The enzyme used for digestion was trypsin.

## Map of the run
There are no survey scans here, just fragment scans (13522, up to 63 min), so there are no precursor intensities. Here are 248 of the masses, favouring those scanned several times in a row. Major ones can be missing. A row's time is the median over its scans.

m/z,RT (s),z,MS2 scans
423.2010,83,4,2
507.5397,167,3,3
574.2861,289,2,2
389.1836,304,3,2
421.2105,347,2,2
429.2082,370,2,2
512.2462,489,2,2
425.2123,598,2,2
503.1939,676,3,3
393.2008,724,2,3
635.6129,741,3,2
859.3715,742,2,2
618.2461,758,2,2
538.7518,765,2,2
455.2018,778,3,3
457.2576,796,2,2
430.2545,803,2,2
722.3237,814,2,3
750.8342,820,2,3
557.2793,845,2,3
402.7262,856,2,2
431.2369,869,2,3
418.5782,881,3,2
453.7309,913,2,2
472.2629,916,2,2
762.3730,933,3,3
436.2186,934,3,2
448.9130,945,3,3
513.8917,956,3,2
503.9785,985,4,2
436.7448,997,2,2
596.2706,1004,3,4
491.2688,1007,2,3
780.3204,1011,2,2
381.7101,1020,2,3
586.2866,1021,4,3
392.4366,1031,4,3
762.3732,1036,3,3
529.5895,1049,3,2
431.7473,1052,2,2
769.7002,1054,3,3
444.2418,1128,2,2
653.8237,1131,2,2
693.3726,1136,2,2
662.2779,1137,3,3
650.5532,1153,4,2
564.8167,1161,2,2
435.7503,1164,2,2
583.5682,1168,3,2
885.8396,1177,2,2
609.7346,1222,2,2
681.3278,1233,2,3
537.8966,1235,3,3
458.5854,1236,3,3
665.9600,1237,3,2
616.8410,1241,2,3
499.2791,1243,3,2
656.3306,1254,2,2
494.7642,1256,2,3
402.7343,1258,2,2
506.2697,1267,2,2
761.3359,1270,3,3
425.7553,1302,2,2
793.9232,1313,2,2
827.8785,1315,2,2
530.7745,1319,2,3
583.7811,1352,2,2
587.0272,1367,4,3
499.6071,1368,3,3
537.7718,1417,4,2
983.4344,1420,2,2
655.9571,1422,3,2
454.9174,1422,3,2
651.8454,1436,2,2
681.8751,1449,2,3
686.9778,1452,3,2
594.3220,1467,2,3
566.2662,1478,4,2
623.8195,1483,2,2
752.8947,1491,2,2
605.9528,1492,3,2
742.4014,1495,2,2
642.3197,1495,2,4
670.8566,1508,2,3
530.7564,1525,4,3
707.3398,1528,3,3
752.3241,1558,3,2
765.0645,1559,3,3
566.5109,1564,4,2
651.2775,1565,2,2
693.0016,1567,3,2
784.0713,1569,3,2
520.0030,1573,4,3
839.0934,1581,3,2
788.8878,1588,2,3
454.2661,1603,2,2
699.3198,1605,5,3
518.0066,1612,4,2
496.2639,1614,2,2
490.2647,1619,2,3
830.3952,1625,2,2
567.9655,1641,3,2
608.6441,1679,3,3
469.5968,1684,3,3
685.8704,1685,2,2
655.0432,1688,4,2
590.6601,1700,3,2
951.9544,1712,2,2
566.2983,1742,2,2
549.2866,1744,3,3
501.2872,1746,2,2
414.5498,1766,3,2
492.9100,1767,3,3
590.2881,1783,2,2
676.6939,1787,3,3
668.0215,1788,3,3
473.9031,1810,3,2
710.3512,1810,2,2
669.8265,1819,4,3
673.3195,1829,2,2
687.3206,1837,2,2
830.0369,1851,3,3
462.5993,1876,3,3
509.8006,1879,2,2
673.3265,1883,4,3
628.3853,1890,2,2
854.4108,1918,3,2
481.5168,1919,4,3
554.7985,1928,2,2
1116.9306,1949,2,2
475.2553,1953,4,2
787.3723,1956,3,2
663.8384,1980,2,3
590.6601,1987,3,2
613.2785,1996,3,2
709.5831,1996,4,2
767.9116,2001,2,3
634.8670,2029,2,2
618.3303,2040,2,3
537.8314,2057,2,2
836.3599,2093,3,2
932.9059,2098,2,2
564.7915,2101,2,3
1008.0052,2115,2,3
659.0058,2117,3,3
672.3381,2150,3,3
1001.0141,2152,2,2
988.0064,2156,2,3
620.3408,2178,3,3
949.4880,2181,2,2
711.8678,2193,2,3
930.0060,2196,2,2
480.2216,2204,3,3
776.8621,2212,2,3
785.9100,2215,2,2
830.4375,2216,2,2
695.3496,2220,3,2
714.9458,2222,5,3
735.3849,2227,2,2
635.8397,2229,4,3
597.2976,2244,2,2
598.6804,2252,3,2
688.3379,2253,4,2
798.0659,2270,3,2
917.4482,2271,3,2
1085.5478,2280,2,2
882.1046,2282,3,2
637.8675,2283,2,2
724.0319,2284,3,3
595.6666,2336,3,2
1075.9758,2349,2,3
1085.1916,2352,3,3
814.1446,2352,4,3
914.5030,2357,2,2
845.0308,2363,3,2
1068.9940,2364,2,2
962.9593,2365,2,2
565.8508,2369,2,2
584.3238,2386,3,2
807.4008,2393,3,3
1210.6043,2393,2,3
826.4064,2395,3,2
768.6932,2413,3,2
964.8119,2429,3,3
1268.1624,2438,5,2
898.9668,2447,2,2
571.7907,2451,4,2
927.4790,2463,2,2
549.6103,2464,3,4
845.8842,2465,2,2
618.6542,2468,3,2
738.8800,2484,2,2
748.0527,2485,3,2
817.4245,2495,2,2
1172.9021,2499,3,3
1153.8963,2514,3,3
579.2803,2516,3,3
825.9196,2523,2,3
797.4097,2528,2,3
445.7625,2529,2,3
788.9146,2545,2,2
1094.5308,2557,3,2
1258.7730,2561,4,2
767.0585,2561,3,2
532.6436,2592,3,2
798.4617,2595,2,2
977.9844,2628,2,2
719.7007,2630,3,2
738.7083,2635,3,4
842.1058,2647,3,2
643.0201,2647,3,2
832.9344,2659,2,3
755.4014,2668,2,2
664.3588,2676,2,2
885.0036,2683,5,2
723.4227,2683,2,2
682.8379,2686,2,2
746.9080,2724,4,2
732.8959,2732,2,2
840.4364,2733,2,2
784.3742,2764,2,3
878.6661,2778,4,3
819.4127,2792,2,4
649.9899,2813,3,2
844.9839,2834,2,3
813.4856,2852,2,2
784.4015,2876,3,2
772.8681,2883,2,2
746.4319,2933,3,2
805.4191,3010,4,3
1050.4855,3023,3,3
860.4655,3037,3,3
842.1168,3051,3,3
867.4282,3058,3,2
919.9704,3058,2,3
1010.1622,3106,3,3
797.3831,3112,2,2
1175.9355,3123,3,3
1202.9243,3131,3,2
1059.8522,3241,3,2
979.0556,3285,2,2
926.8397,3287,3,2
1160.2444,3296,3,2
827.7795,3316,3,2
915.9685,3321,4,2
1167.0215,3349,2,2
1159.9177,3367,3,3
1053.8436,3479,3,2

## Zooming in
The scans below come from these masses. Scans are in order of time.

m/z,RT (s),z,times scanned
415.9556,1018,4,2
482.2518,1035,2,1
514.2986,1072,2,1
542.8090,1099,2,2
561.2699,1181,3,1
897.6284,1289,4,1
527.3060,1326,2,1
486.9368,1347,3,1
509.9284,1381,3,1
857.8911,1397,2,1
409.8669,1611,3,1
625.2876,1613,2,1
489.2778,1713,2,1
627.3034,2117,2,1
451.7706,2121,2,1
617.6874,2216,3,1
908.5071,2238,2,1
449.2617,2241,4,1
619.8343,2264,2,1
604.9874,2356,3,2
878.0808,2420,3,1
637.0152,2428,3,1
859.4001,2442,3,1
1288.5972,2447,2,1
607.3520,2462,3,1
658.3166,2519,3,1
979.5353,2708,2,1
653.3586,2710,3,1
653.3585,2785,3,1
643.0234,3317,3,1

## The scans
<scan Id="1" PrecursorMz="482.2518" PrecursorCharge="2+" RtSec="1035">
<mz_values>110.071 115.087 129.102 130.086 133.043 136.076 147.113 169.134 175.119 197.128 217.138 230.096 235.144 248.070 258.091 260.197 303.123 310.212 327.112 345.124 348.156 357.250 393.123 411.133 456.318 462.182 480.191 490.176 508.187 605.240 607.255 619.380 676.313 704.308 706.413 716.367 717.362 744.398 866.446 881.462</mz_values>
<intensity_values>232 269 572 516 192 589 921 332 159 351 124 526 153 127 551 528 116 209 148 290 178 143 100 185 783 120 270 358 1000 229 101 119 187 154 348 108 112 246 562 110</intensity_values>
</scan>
Ions assigned: y1 +K (147.113) | y2 +I (260.197) | y4 +PV (456.318) | y5 +Y (619.380) | y6 +S (706.413) | y7 +C(cam) (866.446) | b2 +PC(cam) (258.091) | b3 +S (345.124) | b4 +Y (508.187) | b5 +P (605.240) | b6 +V (704.308) | y1-18 (129.102) | y1-17 (130.086) | b3-18 (327.112) | b4-18 (490.176) | a2 (230.096) | a4 (480.191) | a6 (676.313) | int(PV-28) (169.134) | int(PV) (197.128) | int(C(cam)S) (248.070) | int(PVI) (310.212) | int(SYP) (348.156) | int(C(cam)SY-18) (393.123) | int(C(cam)SY) (411.133) | C(cam) immonium (133.043) | Y immonium (136.076)
Proposed peptides:
#1 PC(cam)SYPVIK (confident)

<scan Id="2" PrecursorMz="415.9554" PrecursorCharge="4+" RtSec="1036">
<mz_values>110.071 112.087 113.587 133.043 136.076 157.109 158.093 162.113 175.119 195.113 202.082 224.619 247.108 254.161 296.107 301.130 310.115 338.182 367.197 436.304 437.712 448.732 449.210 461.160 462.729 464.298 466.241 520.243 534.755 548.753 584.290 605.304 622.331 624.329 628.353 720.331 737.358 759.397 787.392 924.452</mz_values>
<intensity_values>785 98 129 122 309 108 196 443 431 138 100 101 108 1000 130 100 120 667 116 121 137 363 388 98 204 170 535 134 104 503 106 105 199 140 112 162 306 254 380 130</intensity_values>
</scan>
Ions assigned: y1 +R (175.119) | y2 +Y (338.182) | y3 +Q (466.241) | y5 +GV (622.331) | y6 +N(deam) (737.358) | y7^2 +H (437.712) | b2 +RP (254.161) | b4 +PL (464.298) | b5 +C(cam) (624.329) | b6 +Y (787.392) | b7 +H (924.452) | b7^2 (462.729) | b8^2 +N(deam) (520.243) | b9^2 +G (548.753) | y1-18 (157.109) | y1-17 (158.093) | y3-17 (449.210) | y5-17 (605.304) | y6-17 (720.331) | a4 (436.304) | a6 (759.397) | int(PP) (195.113) | int(YH) (301.130) | int(HN(deam)G) (310.115) | int(C(cam)YH) (461.160) | H immonium (110.071) | R-17 immonium (112.087) | C(cam) immonium (133.043) | Y immonium (136.076)
Proposed peptides:
#1 RPPLC(cam)YHN(deam)GVQYR (confident)

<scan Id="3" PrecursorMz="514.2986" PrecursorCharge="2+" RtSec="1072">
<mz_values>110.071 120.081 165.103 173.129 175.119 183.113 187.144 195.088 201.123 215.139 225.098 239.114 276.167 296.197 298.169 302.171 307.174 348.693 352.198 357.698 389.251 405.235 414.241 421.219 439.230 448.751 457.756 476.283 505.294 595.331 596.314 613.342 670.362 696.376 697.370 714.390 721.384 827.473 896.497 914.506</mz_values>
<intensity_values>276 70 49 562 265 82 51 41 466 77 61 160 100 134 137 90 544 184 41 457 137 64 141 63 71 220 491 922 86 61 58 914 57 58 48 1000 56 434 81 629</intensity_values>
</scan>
Ions assigned: y1 +R (175.119) | y2 +T (276.167) | y3 +L (389.251) | y4 +S (476.283) | y5 +H (613.342) | y5^2 (307.174) | y6 +T (714.390) | y6^2 (357.698) | y7 +L (827.473) | y7^2 (414.241) | y8 +S (914.506) | y8^2 (457.756) | b2 +IS (201.123) | y5-18 (595.331) | y5-17 (596.314) | y5-18^2 (298.169) | y6-18 (696.376) | y6-17 (697.370) | y6-18^2 (348.693) | y7-18^2 (405.235) | y8-18 (896.497) | y8-18^2 (448.751) | b2-18 (183.113) | b3-18 (296.197) | a2 (173.129) | p-18^2 (505.294) | int(LT-28) (187.144) | int(LT) (215.139) | int(HS) (225.098) | int(TH) (239.114) | int(SLT) (302.171) | int(LTH) (352.198) | int(SLTH) (439.230) | H immonium (110.071)
Proposed peptides:
#1 ISLTHSLTR (confident)

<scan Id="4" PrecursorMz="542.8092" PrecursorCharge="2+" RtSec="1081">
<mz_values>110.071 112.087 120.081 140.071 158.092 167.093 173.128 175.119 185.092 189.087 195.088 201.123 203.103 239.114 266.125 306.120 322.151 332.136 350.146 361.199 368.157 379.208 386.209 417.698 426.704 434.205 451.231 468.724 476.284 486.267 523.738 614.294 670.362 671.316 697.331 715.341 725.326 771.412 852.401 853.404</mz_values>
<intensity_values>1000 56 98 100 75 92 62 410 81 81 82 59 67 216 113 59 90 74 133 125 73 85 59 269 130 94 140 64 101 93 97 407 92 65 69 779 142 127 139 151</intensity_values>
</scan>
Relative to scan 3, the neutral mass is about 57.02 Da heavier. Recurring here: scan 3's b2, y1 and y4. Shifted by that mass, divided by the ion's charge: that scan's y5 to 670.362, y6 to 771.412, y6^2 to 386.209, y8^2 to 486.267.
Ions assigned: y1 +R (175.119) | y4 +SLT (476.284) | y5 +H(cam) (670.362) | y6 +T (771.412) | y6^2 (386.209) | y8^2 +SL (486.267) | b2 +IS (201.123) | y1-17 (158.092) | a2 (173.128) | H immonium (110.071) | R-17 immonium (112.087)
Proposed peptides:
#1 ISLTH(cam)SLTR (fairly confident)

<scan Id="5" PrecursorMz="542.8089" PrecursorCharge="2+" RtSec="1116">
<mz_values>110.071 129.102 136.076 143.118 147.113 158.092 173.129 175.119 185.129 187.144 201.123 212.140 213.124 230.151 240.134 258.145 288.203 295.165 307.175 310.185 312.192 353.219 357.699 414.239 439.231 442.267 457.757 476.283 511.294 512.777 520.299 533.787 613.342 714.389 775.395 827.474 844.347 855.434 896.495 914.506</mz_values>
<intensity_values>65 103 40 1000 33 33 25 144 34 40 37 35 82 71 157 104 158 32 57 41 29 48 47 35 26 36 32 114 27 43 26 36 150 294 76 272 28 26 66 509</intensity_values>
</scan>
Relative to scan 3, this peptide measures about 57.02 Da heavier. The peaks in common include that scan's y5, y5^2, y6, y6^2, y7, y7^2, y8 and y8^2. Moved by the same mass: scan 3's b2 to 258.145.
Ions assigned: y1 +R (175.119) | y4 +SLT (476.283) | y5 +H (613.342) | y5^2 (307.175) | y6 +T (714.389) | y6^2 (357.699) | y7 +L (827.474) | y7^2 (414.239) | y8 +S (914.506) | y8^2 (457.757) | b2 +(cam)-IS (258.145) | y1-17 (158.092) | y8-18 (896.495) | b2-18 (240.134) | b3-18 (353.219) | a1 (143.118) | a2 (230.151) | int(SL-28) (173.129) | int(SL) (201.123) | int(SLTH) (439.231) | H immonium (110.071)
Proposed peptides:
#1 (cam)-ISLTHSLTR (fairly confident)

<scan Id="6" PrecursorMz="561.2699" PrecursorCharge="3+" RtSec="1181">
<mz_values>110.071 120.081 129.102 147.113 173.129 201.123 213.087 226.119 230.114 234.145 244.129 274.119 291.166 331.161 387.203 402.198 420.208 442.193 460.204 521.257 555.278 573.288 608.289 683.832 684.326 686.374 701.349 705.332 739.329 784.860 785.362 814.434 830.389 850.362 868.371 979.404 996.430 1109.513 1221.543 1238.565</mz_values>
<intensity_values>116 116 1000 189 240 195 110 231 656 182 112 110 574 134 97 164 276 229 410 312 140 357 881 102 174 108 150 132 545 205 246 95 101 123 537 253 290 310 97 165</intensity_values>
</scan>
Ions assigned: y1 +K (147.113) | y2 +S (234.145) | y3 +G (291.166) | y4 +E (420.208) | y5 +T (521.257) | y6 +S (608.289) | y7 +M (739.329) | y8 +E (868.371) | y9 +Q (996.430) | y10 +L (1109.513) | y11 +E (1238.565) | y12^2 +K (683.832) | y14^2 +SD (784.860) | b2 +IS (201.123) | b5 +DKE (573.288) | b6 +L (686.374) | b7 +Q (814.434) | y1-18 (129.102) | y4-18 (402.198) | y8-18 (850.362) | y9-17 (979.404) | b5-18 (555.278) | a2 (173.129) | int(DK) (244.129) | int(SDK) (331.161) | int(SDKE) (460.204) | y14^2+i (785.362)
Proposed peptides:
#1 ISDKELQEMSTEGSK (confident)

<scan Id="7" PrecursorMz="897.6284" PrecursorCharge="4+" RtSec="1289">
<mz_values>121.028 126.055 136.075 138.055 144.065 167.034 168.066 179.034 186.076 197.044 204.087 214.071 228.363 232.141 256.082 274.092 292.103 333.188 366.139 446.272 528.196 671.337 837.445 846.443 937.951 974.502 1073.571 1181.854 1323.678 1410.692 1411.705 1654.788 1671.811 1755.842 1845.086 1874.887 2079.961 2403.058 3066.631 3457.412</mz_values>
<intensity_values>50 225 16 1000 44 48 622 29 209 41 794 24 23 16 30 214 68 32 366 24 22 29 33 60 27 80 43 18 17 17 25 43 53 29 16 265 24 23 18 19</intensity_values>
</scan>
Ions assigned: y2 +GR (232.141) | y3 +T (333.188) | y4 +I (446.272) | y8 (846.443) | y9 +Q (974.502) | y10 +V (1073.571) | y12 +SY (1323.678) | y13 +S (1410.692) | HexNAc fragment oxonium (138.055) | HexNAc fragment oxonium (144.065) | HexNAc-2H2O oxonium (168.066) | HexNAc-H2O oxonium (186.076) | HexNAc oxonium (204.087) | NeuAc-H2O oxonium (274.092) | NeuAc oxonium (292.103) | HexHexNAc oxonium (366.139) | Hex2HexNAc oxonium (528.196) | Y1^2 (937.951) | Y0 (1671.811) | Y1 (1874.887) | Y immonium (136.075) | y13+i (1411.705)
Proposed peptides:
#1 FN(HexNAc4Hex5NeuAc1)SSYVQGTNQITGR via the M+2 peak (fairly confident)

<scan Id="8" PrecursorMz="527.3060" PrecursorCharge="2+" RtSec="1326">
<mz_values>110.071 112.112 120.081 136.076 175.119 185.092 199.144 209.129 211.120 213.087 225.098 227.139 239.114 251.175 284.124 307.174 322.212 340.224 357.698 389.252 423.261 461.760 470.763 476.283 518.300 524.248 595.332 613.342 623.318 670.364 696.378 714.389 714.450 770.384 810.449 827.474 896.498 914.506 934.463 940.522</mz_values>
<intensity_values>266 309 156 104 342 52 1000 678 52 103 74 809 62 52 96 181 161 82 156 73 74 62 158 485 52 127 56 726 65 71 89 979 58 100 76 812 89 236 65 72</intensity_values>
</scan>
Compared with scan 3, the neutral mass is about 26.01 Da heavier. The peaks in common include scan 3's y3, y4, y5, y5^2, y6, y6^2, y7 and y8. Moved by the same mass: that scan's b2 to 227.139.
Ions assigned: y1 +R (175.119) | y3 +LT (389.252) | y4 +S (476.283) | y5 +H (613.342) | y5^2 (307.174) | y6 +T (714.389) | y6^2 (357.698) | y7 +L (827.474) | y8 +S (914.506) | b2 +(+26)-IS (227.139) | b3 +L (340.224) | y5-18 (595.332) | y6-18 (696.378) | y7-17 (810.449) | y8-18 (896.498) | b2-18 (209.129) | b3-18 (322.212) | b4-18 (423.261) | a1 (112.112) | a2 (199.144) | p-18^2 (518.300) | int(TH-28) (211.120) | int(HS) (225.098) | int(TH) (239.114) | H immonium (110.071)
Proposed peptides:
#1 (+26)-ISLTHSLTR (fairly confident)

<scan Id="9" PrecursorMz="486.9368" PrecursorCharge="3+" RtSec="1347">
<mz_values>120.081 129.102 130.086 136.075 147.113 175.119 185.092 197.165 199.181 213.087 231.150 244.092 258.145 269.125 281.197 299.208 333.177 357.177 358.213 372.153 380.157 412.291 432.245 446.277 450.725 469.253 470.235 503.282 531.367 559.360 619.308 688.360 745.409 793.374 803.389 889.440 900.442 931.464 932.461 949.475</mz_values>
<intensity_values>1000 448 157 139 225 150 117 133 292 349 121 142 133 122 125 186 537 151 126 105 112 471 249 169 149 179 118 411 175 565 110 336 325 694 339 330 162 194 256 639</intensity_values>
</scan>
Ions assigned: y1 +K (147.113) | y3 +GE (333.177) | y4 +V (432.245) | y5 +A (503.282) | y7 +GQ (688.360) | y8 +D (803.389) | y9 +P (900.442) | y9^2 (450.725) | b3 +KAV (299.208) | b4 +L (412.291) | b5 +F (559.360) | y1-18 (129.102) | y1-17 (130.086) | y2-18 (258.145) | b3-18 (281.197) | a5 (531.367) | int(PD-28) (185.092) | int(PD) (213.087) | int(AVGE) (357.177) | int(LFP) (358.213) | int(DGQA) (372.153) | F immonium (120.081)
Proposed peptides:
#1 KAVLFPDGQAVGEK (confident)

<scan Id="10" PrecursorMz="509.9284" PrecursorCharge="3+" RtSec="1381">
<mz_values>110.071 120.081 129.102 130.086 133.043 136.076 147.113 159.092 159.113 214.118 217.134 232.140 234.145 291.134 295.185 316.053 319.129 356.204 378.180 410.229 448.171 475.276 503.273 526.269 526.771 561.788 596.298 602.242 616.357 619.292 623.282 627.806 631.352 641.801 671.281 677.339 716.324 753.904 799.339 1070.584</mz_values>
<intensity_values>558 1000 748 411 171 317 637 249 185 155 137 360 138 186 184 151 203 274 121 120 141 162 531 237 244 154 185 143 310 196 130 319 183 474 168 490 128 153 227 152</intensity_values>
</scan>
Ions assigned: y1 +K (147.113) | y6 (671.281) | y7 +Q (799.339) | b3 +RAQ (356.204) | b4 +F (503.273) | b5 +I (616.357) | b9^2 (526.269) | b10^2 +A (561.788) | b11^2 +C(cam) (641.801) | y1-18 (129.102) | y1-17 (130.086) | y12-18^2 (677.339) | a4 (475.276) | F immonium (120.081) | C(cam) immonium (133.043) | b9^2+i (526.771)
Proposed peptides:
#1 RAQFILQGDAC(cam)VK + a sodium ion in place of a proton (+21.982 Da) (site open) (fairly confident)

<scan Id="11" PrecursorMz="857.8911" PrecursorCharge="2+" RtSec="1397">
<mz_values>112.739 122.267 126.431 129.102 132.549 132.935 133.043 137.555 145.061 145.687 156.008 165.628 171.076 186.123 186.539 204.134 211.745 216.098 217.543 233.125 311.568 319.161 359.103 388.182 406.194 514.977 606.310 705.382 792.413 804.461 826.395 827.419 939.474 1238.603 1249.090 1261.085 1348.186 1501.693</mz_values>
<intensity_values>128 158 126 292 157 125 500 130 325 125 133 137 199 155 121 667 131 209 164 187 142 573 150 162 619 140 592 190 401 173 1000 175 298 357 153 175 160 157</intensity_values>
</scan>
Ions assigned: y2 +GK (204.134) | y3 +N(deam) (319.161) | y4 +S (406.194) | y6 +SL (606.310) | y7 +V (705.382) | y8 +S (792.413) | y9 +F (939.474) | y13 (1238.603) | b2 +SG (145.061) | b3 +A (216.098) | y1-18 (129.102) | y2-18 (186.123) | y4-18 (388.182) | C(cam) immonium (133.043)
Proposed peptides:
#1 SGAC(cam)TGGGQFSVSLSN(deam)GK (confident)

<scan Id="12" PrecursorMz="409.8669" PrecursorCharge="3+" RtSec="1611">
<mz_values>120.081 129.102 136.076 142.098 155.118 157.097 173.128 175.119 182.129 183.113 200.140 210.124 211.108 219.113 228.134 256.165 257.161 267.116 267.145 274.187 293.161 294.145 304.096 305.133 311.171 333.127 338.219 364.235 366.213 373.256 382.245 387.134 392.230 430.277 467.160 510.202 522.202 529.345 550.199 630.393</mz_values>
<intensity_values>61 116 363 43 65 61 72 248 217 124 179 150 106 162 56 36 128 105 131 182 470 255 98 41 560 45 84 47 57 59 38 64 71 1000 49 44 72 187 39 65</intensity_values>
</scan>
Ions assigned: y1 +R (175.119) | y2 +V (274.187) | y3 +V (373.256) | y4 +G (430.277) | y5 +V (529.345) | y6 +T (630.393) | b4 (467.160) | y2-17 (257.161) | a2 (267.116) | int(VG-28) (129.102) | int(VG) (157.097) | int(VGV) (256.165) | int(MDG) (304.096) | Y immonium (136.076)
Proposed peptides:
#1 YMDGMTVGVVR (confident)

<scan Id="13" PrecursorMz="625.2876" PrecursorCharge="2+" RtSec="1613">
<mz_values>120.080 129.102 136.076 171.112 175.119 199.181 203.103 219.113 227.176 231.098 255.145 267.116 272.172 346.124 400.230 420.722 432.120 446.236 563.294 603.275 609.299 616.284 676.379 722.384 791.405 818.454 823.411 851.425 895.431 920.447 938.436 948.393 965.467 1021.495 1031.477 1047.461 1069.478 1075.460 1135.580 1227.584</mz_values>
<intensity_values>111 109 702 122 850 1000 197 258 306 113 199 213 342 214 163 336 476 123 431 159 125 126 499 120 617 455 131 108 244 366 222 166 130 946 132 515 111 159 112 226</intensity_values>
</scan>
Ions assigned: -
Proposed peptides: no reliable match

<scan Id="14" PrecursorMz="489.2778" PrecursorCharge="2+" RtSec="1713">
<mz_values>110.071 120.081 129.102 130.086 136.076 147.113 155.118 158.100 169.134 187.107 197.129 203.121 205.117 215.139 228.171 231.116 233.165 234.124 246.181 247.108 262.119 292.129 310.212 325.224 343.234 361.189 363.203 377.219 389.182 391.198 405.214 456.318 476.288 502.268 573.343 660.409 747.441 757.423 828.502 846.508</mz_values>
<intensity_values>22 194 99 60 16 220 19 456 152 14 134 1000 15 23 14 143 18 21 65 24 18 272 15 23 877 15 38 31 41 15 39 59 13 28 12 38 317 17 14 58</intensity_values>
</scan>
Ions assigned: y1 +K (147.113) | y2 +V (246.181) | y3 +P (343.234) | y4 +I (456.318) | y6 +GF (660.409) | y7 +S (747.441) | y8 +V (846.508) | b2 +MV (231.116) | y1-18 (129.102) | y1-17 (130.086) | y2-18 (228.171) | y3-18 (325.224) | y8-18 (828.502) | a2 (203.121) | int(PV-28) (169.134) | int(VS) (187.107) | int(PV) (197.129) | int(SGF) (292.129) | int(IPV) (310.212) | int(VSGF) (391.198) | int(SGFI) (405.214) | F immonium (120.081)
Proposed peptides:
#1 MVSGFIPVK (confident)

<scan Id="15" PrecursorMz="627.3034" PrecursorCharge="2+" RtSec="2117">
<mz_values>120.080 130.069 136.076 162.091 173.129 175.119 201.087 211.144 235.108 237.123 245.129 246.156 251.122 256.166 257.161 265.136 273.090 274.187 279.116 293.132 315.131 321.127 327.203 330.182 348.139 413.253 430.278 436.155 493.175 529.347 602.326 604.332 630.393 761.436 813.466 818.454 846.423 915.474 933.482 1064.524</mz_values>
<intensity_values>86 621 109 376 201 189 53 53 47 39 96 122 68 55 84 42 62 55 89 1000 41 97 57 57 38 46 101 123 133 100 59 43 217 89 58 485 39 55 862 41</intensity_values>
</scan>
Relative to scan 12, this peptide measures about 26.01 Da heavier. Shared peaks include scan 12's y1, y2, y4, y5 and y6. Shifted by that mass: scan 12's b4 to 493.175.
Ions assigned: y1 +R (175.119) | y2 +V (274.187) | y4 +GV (430.278) | y5 +V (529.347) | y6 +T (630.393) | y7 +M (761.436) | y8 +G (818.454) | y9 +D (933.482) | y10 +M (1064.524) | b2 +(+26)-YM (321.127) | b3 +D (436.155) | b4 +G (493.175) | y2-17 (257.161) | y4-17 (413.253) | y9-18 (915.474) | a1 (162.091) | a2 (293.132) | int(VGV) (256.166) | Y immonium (136.076)
Proposed peptides:
#1 (+26)-YMDGMTVGVVR (fairly confident)

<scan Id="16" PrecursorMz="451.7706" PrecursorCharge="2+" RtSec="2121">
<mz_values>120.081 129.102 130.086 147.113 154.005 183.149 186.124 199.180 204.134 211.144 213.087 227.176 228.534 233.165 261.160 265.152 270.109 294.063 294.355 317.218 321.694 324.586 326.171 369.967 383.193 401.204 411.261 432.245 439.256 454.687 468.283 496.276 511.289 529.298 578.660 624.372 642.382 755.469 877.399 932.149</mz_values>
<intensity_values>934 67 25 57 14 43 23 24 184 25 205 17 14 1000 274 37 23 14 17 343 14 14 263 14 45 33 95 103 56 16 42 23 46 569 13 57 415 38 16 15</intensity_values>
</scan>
Ions assigned: y1 +K (147.113) | y2 +G (204.134) | y3 +L (317.218) | y4 +D (432.245) | y5 +P (529.298) | y5^2 (265.152) | y6 +L (642.382) | y6^2 (321.694) | y7 +I (755.469) | b2 +FI (261.160) | y1-18 (129.102) | y1-17 (130.086) | y2-18 (186.124) | y5-18 (511.289) | y6-18 (624.372) | a2 (233.165) | int(LP-28) (183.149) | int(IL-28) (199.180) | int(LP) (211.144) | int(PD) (213.087) | int(IL) (227.176) | int(LPD) (326.171) | int(PDLG) (383.193) | int(ILPD) (439.256) | F immonium (120.081)
Proposed peptides:
#1 FILPDLGK (confident)

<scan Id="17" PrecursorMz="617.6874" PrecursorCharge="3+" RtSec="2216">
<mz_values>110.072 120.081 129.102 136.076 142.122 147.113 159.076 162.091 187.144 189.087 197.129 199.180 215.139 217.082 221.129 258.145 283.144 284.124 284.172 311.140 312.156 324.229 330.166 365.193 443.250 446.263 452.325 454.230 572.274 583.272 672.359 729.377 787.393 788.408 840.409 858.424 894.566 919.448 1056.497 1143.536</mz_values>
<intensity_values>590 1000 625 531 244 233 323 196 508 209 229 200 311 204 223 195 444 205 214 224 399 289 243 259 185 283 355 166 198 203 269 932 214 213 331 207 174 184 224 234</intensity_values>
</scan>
Ions assigned: y1 +K (147.113) | y4 +GLE (446.263) | y6 +PE(cam) (729.377) | y6^2 (365.193) | y7 +E (858.424) | b2 +DT (217.082) | b3 +I (330.166) | b4 +I (443.250) | b8 (894.566) | y1-18 (129.102) | y2-18 (258.145) | y7-18 (840.409) | b3-18 (312.156) | a2 (189.087) | int(PLL) (324.229) | int(IIKP) (452.325) | int(PE(cam)GL) (454.230) | int(PE(cam)GLE) (583.272)
Proposed peptides:
#1 DTIIKPLLVEPE(cam)GLEK (leaning)

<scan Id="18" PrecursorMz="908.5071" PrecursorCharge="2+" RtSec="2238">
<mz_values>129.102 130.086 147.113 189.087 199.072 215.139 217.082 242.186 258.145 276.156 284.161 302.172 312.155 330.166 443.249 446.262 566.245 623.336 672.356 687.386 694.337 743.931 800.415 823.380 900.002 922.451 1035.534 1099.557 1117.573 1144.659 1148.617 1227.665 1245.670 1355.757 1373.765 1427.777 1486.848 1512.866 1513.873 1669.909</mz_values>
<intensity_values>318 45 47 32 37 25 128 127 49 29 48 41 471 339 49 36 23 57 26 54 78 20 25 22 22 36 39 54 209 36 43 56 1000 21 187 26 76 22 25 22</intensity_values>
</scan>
Ions assigned: y1 +K (147.113) | y2 +E (276.156) | y4 +GL (446.262) | y6 +PE (672.356) | y7 +E(na) (823.380) | y8 +V (922.451) | y9 +L (1035.534) | y10 +L (1148.617) | y11 +P (1245.670) | y11^2 (623.336) | y12 +K (1373.765) | y12^2 (687.386) | y13 +I (1486.848) | y13^2 (743.931) | b2 +DT (217.082) | b3 +I (330.166) | b4 +I (443.249) | b10 (1144.659) | b13 +PEG (1427.777) | b15 +LE (1669.909) | y1-18 (129.102) | y1-17 (130.086) | y2-18 (258.145) | y11-18 (1227.665) | y12-18 (1355.757) | b2-18 (199.072) | b3-18 (312.155) | a2 (189.087) | a3 (302.172) | p-17^2 (900.002) | int(TI) (215.139) | int(IK) (242.186)
Proposed peptides:
#1 DTIIKPLLVEPEGLEK and a sodium ion in place of a proton (+21.982 Da), position not fixed by the fragments (fairly confident)

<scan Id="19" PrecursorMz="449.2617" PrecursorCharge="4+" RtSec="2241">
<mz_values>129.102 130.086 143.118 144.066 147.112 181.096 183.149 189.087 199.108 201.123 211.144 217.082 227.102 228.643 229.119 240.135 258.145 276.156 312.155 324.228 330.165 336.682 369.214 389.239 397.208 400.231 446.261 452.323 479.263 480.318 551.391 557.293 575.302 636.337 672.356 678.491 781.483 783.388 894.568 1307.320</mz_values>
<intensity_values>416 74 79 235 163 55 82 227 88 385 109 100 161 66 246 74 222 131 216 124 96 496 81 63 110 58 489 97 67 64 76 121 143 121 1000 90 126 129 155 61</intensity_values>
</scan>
Relative to scan 18, the neutral mass is about 21.98 Da lighter. The peaks in common include that scan's b2, b3, y1, y2, y4 and y6.
Ions assigned: y1 +K (147.112) | y2 +E (276.156) | y3 +L (389.239) | y4 +G (446.261) | y5 +E (575.302) | y6 +P (672.356) | y6^2 (336.682) | b2 +DT (217.082) | b3 +I (330.165) | b7 (781.483) | b8 +L (894.568) | y1-18 (129.102) | y1-17 (130.086) | y2-18 (258.145) | y5-18 (557.293) | y7-18 (783.388) | b3-18 (312.155) | a2 (189.087) | int(PL-28) (183.149) | int(EP-28) (199.108) | int(VE-28) (201.123) | int(PL) (211.144) | int(EP) (227.102) | int(VE) (229.119) | int(PLL) (324.228) | int(PEGL) (397.208) | int(IIKP) (452.323)
Proposed peptides:
#1 DTIIKPLLVEPEGLEK (confident)

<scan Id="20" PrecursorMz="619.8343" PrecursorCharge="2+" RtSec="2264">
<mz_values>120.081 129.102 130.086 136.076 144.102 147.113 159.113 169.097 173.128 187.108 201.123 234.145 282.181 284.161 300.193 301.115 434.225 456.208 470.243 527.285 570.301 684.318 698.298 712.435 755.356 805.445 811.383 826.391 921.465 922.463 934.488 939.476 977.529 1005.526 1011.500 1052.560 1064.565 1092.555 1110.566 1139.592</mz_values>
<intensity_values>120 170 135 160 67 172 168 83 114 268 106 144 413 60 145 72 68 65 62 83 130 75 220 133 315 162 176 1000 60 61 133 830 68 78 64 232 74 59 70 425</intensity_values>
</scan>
Ions assigned: y1 +K (147.113) | y2 +S (234.145) | y4 +EA (434.225) | y6 +ID(na) (684.318) | y7 +A (755.356) | y8 +A (826.391) | y9 +L (939.476) | y9^2 (470.243) | y10 +I (1052.560) | y11 +S (1139.592) | y11^2 (570.301) | b2 +VS (187.108) | b3 +I (300.193) | b8 (805.445) | b9 +E (934.488) | b10 +A (1005.526) | b11 +S (1092.555) | y1-18 (129.102) | y1-17 (130.086) | y9-18 (921.465) | b2-18 (169.097) | b3-18 (282.181) | a2 (159.113) | a10 (977.529) | a11 (1064.565) | int(SI-28) (173.128) | int(SI) (201.123) | y9-18+i (922.463)
Proposed peptides:
#1 VSILAAIDEASK and a sodium ion in place of a proton (+21.982 Da), position not fixed by the fragments (fairly confident)

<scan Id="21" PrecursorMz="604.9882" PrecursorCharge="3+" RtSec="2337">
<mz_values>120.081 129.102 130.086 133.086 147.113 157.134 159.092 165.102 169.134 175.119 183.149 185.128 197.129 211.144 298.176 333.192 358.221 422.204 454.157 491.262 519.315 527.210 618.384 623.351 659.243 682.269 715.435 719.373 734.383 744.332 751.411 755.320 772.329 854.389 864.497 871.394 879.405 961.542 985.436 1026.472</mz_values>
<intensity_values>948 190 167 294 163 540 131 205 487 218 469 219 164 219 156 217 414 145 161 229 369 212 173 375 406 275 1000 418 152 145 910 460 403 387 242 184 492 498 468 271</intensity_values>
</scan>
Ions assigned: y1 +K (147.113) | y5 (519.315) | y6 +V (618.384) | y7 +P (715.435) | y7^2 (358.221) | b5 (659.243) | b6 +L (772.329) | b7 +V (871.394) | b9 +GG (985.436) | y1-18 (129.102) | y1-17 (130.086) | a6 (744.332) | int(PVT) (298.176) | F immonium (120.081)
Proposed peptides:
#1 DSFDH(cam)LVGGIPVTLSAK (doubtful)
#2 (cam)-DSFDHLVGGIPVTLSAK (doubtful)
#3 DSFD(cam)HLVGGIPVTLSAK (doubtful)
#4 D(cam)SFDHLVGGIPVTLSAK (doubtful)

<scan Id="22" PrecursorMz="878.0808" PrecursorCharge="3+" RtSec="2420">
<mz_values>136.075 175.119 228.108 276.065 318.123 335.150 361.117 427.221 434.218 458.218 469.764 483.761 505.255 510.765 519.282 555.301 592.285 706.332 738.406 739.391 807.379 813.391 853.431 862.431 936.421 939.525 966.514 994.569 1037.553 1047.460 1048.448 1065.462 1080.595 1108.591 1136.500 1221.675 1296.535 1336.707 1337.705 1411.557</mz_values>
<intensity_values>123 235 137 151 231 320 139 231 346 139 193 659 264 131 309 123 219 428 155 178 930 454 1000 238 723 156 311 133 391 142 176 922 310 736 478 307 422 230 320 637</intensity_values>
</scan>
Ions assigned: y1 +R (175.119) | y2 +C(cam) (335.150) | y3 +V (434.218) | y4 +A (505.255) | y5 +S (592.285) | y6 +N (706.332) | y7 +T (807.379) | y8 +E (936.421) | y9 +E (1065.462) | y10 +A (1136.500) | y11 +C(cam) (1296.535) | y12 +D (1411.557) | b3 +DWR (458.218) | b6 +PAL (739.391) | b7 +N (853.431) | b7^2 (427.221) | b8 +L (966.514) | b8^2 (483.761) | b9 +A (1037.553) | b9^2 (519.282) | b10 +A (1108.591) | b11 +L (1221.675) | b12 +D (1336.707) | y2-17 (318.123) | y9-18 (1047.460) | b9-17^2 (510.765) | a10 (1080.595) | int(DC(cam)) (276.065) | int(C(cam)AE) (361.117) | b12+i (1337.705)
Proposed peptides:
#1 DWRPALNLAALDC(cam)AEETNSAVC(cam)R (confident)

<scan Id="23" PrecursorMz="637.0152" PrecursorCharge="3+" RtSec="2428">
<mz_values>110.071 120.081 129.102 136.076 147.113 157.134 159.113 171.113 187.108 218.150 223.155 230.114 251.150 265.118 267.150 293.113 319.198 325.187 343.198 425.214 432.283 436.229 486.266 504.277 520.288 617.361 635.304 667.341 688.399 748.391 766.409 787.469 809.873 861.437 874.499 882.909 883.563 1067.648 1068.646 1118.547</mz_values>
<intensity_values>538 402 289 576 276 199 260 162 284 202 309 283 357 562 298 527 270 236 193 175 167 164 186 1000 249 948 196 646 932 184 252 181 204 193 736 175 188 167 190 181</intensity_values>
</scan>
Ions assigned: y1 +K (147.113) | y2 +A (218.150) | y3 +T (319.198) | y5 +GQ (504.277) | y6 +L (617.361) | y7 +A (688.399) | y8 +V (787.469) | y9 +S (874.499) | b2 +YE (293.113) | b5 +LTQ (635.304) | b6 +L (748.391) | y1-18 (129.102) | y5-18 (486.266) | a2 (265.118) | int(SV-28) (159.113) | int(VA) (171.113) | int(SV) (187.108) | int(TQ) (230.114) | int(LTQ-18) (325.187) | int(LTQ) (343.198) | Y immonium (136.076)
Proposed peptides:
#1 YELTQLTSVSVALGQTAK (confident)

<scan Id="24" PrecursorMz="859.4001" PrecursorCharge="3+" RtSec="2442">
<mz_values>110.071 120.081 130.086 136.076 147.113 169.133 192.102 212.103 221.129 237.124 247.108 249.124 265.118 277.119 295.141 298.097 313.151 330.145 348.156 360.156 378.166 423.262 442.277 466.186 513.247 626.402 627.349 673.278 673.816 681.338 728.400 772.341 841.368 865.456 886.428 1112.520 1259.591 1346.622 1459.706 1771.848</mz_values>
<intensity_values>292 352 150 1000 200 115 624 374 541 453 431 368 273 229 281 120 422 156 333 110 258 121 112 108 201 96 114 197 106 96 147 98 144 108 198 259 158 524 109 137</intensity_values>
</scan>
Ions assigned: y1 +K (147.113) | y3 +YL (423.262) | y5 +GF (627.349) | y6 +T (728.400) | y7 +H (865.456) | y8^2 +C(cam) (513.247) | y9 +S (1112.520) | y10 +F (1259.591) | y11 +S (1346.622) | y11^2 (673.816) | y12 +I (1459.706) | y15 +PNT (1771.848) | y15^2 (886.428) | b2 +YT (265.118) | y1-17 (130.086) | b2-18 (247.108) | b3-18 (348.156) | a2 (237.124) | int(PN) (212.103) | int(TF-28) (221.129) | int(TF) (249.124) | int(FE) (277.119) | int(PNT-18) (295.141) | int(C(cam)H) (298.097) | int(PNT) (313.151) | int(TFE-18) (360.156) | int(TFE) (378.166) | H immonium (110.071) | F immonium (120.081) | Y immonium (136.076)
Proposed peptides:
#1 YTTFEYPNTISFSC(cam)HTGFYLK (confident)

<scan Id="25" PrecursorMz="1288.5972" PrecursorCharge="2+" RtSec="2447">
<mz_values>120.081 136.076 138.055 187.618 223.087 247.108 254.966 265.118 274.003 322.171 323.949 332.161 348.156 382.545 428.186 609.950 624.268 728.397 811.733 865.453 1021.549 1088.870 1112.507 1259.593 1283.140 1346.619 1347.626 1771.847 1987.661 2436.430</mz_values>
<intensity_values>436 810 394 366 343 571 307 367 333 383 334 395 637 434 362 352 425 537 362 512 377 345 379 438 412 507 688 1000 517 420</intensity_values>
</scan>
The same neutral mass as scan 24, in a different charge state and at about the same time. Shared peaks include that scan's b2, y6, y7, y10, y11 and y15.
Ions assigned: y6 (728.397) | y7 +H (865.453) | y10 +FSC(cam) (1259.593) | y11 +S (1346.619) | y15 (1771.847) | b2 +YT (265.118) | b2-18 (247.108) | b3-18 (348.156) | b5-18 (624.268) | F immonium (120.081) | Y immonium (136.076) | y11+i (1347.626)
Proposed peptides:
#1 YTTFEYPNTISFSC(cam)HTGFYLK (fairly confident)

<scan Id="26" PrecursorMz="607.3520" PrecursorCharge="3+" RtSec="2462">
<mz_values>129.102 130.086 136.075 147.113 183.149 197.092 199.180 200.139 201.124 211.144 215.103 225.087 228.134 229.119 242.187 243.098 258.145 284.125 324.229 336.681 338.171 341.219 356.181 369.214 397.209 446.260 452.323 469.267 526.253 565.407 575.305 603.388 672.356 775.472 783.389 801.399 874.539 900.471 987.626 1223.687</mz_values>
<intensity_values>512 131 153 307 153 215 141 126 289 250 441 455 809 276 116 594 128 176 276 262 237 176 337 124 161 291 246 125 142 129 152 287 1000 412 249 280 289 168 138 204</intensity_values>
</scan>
Against scan 19, the neutral mass is about 26.02 Da heavier. The peaks in common include scan 19's y1, y4, y5, y6 and y6^2. Moved by the same mass: that scan's b2 to 243.098, b3 to 356.181.
Ions assigned: y1 +K (147.113) | y4 +GLE (446.260) | y5 +E (575.305) | y6 +P (672.356) | y6^2 (336.681) | y7 +E (801.399) | y8 +V (900.471) | y11 +PLL (1223.687) | b2 +(+26)-DT (243.098) | b3 +I (356.181) | b4 +I (469.267) | y1-18 (129.102) | y1-17 (130.086) | y2-18 (258.145) | y7-18 (783.389) | b2-18 (225.087) | b3-18 (338.171) | a2 (215.103) | int(PL-28) (183.149) | int(VE-28) (201.124) | int(PL) (211.144) | int(VE) (229.119) | int(IK) (242.187) | int(PEG) (284.125) | int(PLL) (324.229) | int(PEGL) (397.209) | int(IIKP) (452.323) | int(PEGLE) (526.253)
Proposed peptides:
#1 (+26)-DTIIKPLLVEPEGLEK (fairly confident)

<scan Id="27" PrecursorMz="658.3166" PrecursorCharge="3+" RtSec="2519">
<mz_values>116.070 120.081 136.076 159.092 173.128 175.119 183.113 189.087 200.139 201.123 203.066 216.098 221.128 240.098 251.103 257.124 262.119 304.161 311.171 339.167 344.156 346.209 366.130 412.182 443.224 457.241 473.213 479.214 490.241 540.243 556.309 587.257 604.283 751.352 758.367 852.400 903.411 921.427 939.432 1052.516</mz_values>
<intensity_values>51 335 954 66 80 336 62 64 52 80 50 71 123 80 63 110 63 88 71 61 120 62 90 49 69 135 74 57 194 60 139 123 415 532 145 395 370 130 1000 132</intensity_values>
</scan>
Ions assigned: y1 +R (175.119) | y2 +E (304.161) | y3 +W (490.241) | y4 +N (604.283) | y5 +F (751.352) | y6 +T (852.400) | y7 +S (939.432) | y8 +L (1052.516) | b2 +LS (201.123) | b4 +QQ (457.241) | b5 +V (556.309) | b7 +SD (758.367) | b8 +Y (921.427) | y3-17 (473.213) | y4-17 (587.257) | b2-18 (183.113) | b3-18 (311.171) | a2 (173.128) | int(ST) (189.087) | int(SD) (203.066) | int(SQ) (216.098) | int(QQ) (257.124) | int(FN) (262.119) | int(SQQ) (344.156) | int(SDY) (366.130) | int(SQQV) (443.224) | int(SDYL) (479.214) | F immonium (120.081) | Y immonium (136.076) | W immonium (159.092)
Proposed peptides:
#1 LSQQVSDYLSTFNWER (confident)

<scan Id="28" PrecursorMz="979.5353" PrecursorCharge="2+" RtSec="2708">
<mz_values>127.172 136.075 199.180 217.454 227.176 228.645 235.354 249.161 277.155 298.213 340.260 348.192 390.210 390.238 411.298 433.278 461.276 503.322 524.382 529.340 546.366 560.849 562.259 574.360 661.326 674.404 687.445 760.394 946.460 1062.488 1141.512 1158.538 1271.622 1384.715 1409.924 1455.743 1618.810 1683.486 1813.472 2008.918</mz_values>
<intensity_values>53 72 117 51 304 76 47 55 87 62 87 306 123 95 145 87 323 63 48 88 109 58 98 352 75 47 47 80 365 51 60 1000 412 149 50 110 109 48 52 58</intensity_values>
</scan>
Ions assigned: -
Proposed peptides: unidentified

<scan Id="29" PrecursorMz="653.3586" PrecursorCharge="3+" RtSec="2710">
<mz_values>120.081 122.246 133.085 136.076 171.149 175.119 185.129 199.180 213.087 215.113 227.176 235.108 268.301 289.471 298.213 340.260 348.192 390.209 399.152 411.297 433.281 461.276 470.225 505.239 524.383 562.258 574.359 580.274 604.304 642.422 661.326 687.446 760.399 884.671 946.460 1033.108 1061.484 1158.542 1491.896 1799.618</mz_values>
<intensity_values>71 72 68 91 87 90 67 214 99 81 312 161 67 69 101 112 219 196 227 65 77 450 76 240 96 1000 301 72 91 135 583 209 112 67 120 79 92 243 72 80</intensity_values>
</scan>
Ions assigned: -
Proposed peptides: none found

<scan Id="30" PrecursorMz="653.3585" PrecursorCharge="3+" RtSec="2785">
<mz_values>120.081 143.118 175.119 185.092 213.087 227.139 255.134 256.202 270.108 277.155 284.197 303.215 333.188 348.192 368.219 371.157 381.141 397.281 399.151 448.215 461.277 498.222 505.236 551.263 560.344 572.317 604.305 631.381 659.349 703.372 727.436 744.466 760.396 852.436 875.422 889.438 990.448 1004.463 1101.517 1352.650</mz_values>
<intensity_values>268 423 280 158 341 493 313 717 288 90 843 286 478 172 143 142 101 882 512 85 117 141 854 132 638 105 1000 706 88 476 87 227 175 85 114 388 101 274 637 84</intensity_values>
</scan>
Ions assigned: y1 +R (175.119) | y3 +SA (333.188) | y4 +D (448.215) | y5 +G (505.236) | y6 +V (604.305) | y7 +V (703.372) | y9 +GE (889.438) | y10 +D (1004.463) | y11 +P (1101.517) | y11^2 (551.263) | b2 +(cam)-LL (284.197) | b3 +I (397.281) | b4 +Y (560.344) | b5 +A (631.381) | b6 +I (744.466) | a1 (143.118) | a2 (256.202) | int(PD-28) (185.092) | int(PD) (213.087) | int(PDG) (270.108) | int(IY) (277.155) | int(IYA) (348.192) | int(PDGE) (399.151) | int(LIYA) (461.277) | int(PDGEV) (498.222)
Proposed peptides:
#1 (cam)-LLIYAILPDGEVVGDSAR (leaning)

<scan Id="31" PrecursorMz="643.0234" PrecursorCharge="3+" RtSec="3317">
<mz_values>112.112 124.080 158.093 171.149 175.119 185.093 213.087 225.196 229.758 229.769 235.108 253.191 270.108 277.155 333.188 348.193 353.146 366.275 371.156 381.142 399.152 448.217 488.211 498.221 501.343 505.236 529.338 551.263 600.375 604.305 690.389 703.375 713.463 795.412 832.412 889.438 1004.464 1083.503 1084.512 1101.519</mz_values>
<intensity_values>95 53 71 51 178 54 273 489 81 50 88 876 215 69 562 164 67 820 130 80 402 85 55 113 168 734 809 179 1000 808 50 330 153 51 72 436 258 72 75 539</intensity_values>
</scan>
Ions assigned: y1 +R (175.119) | y3 +SA (333.188) | y4 +D (448.217) | y5 +G (505.236) | y6 +V (604.305) | y7 +V (703.375) | y8 +E (832.412) | y9 +G (889.438) | y10 +D (1004.464) | y11 +P (1101.519) | y11^2 (551.263) | b2 +(+26)-LL (253.191) | b3 +I (366.275) | b4 +Y (529.338) | b5 +A (600.375) | b6 +I (713.463) | y1-17 (158.093) | y5-17 (488.211) | y11-18 (1083.503) | a1 (112.112) | a2 (225.196) | a4 (501.343) | int(PD-28) (185.093) | int(PD) (213.087) | int(YA) (235.108) | int(PDG) (270.108) | int(IY) (277.155) | int(IYA) (348.193) | int(PDGE) (399.152) | int(PDGEV) (498.221) | y11-18+i (1084.512)
Proposed peptides:
#1 (+26)-LLIYAILPDGEVVGDSAR (fairly confident)

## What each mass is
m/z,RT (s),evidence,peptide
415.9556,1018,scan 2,RPPLC(cam)YHN(deam)GVQYR
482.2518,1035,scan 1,PC(cam)SYPVIK
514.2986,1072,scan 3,ISLTHSLTR
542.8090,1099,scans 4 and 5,ISLTH(cam)SLTR
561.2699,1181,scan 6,ISDKELQEMSTEGSK
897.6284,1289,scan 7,FN(HexNAc4Hex5NeuAc1)SSYVQGTNQITGR via the M+2 peak
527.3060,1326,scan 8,(+26)-ISLTHSLTR
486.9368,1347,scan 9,KAVLFPDGQAVGEK
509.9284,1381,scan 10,"RAQFILQGDAC(cam)VK, carrying a sodium ion in place of a proton (+21.982 Da) at an undetermined site"
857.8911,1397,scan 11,SGAC(cam)TGGGQFSVSLSN(deam)GK
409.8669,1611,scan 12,YMDGMTVGVVR
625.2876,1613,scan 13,unknown
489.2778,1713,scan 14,MVSGFIPVK
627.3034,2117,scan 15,(+26)-YMDGMTVGVVR
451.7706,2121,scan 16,FILPDLGK
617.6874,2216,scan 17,DTIIKPLLVEPE(cam)GLEK (uncertain)
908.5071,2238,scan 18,"DTIIKPLLVEPEGLEK and a sodium ion in place of a proton (+21.982 Da), position not fixed by the fragments"
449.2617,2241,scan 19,DTIIKPLLVEPEGLEK
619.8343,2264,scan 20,"VSILAAIDEASK plus a sodium ion in place of a proton (+21.982 Da), site not determined"
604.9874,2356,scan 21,DSFDH(cam)LVGGIPVTLSAK (only a guess)
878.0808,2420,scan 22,DWRPALNLAALDC(cam)AEETNSAVC(cam)R
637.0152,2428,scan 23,YELTQLTSVSVALGQTAK
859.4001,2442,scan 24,YTTFEYPNTISFSC(cam)HTGFYLK
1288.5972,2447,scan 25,YTTFEYPNTISFSC(cam)HTGFYLK
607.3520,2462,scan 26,(+26)-DTIIKPLLVEPEGLEK
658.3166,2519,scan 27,LSQQVSDYLSTFNWER
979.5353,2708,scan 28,unknown
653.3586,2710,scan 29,unknown
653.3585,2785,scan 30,(cam)-LLIYAILPDGEVVGDSAR (uncertain)
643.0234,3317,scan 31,(+26)-LLIYAILPDGEVVGDSAR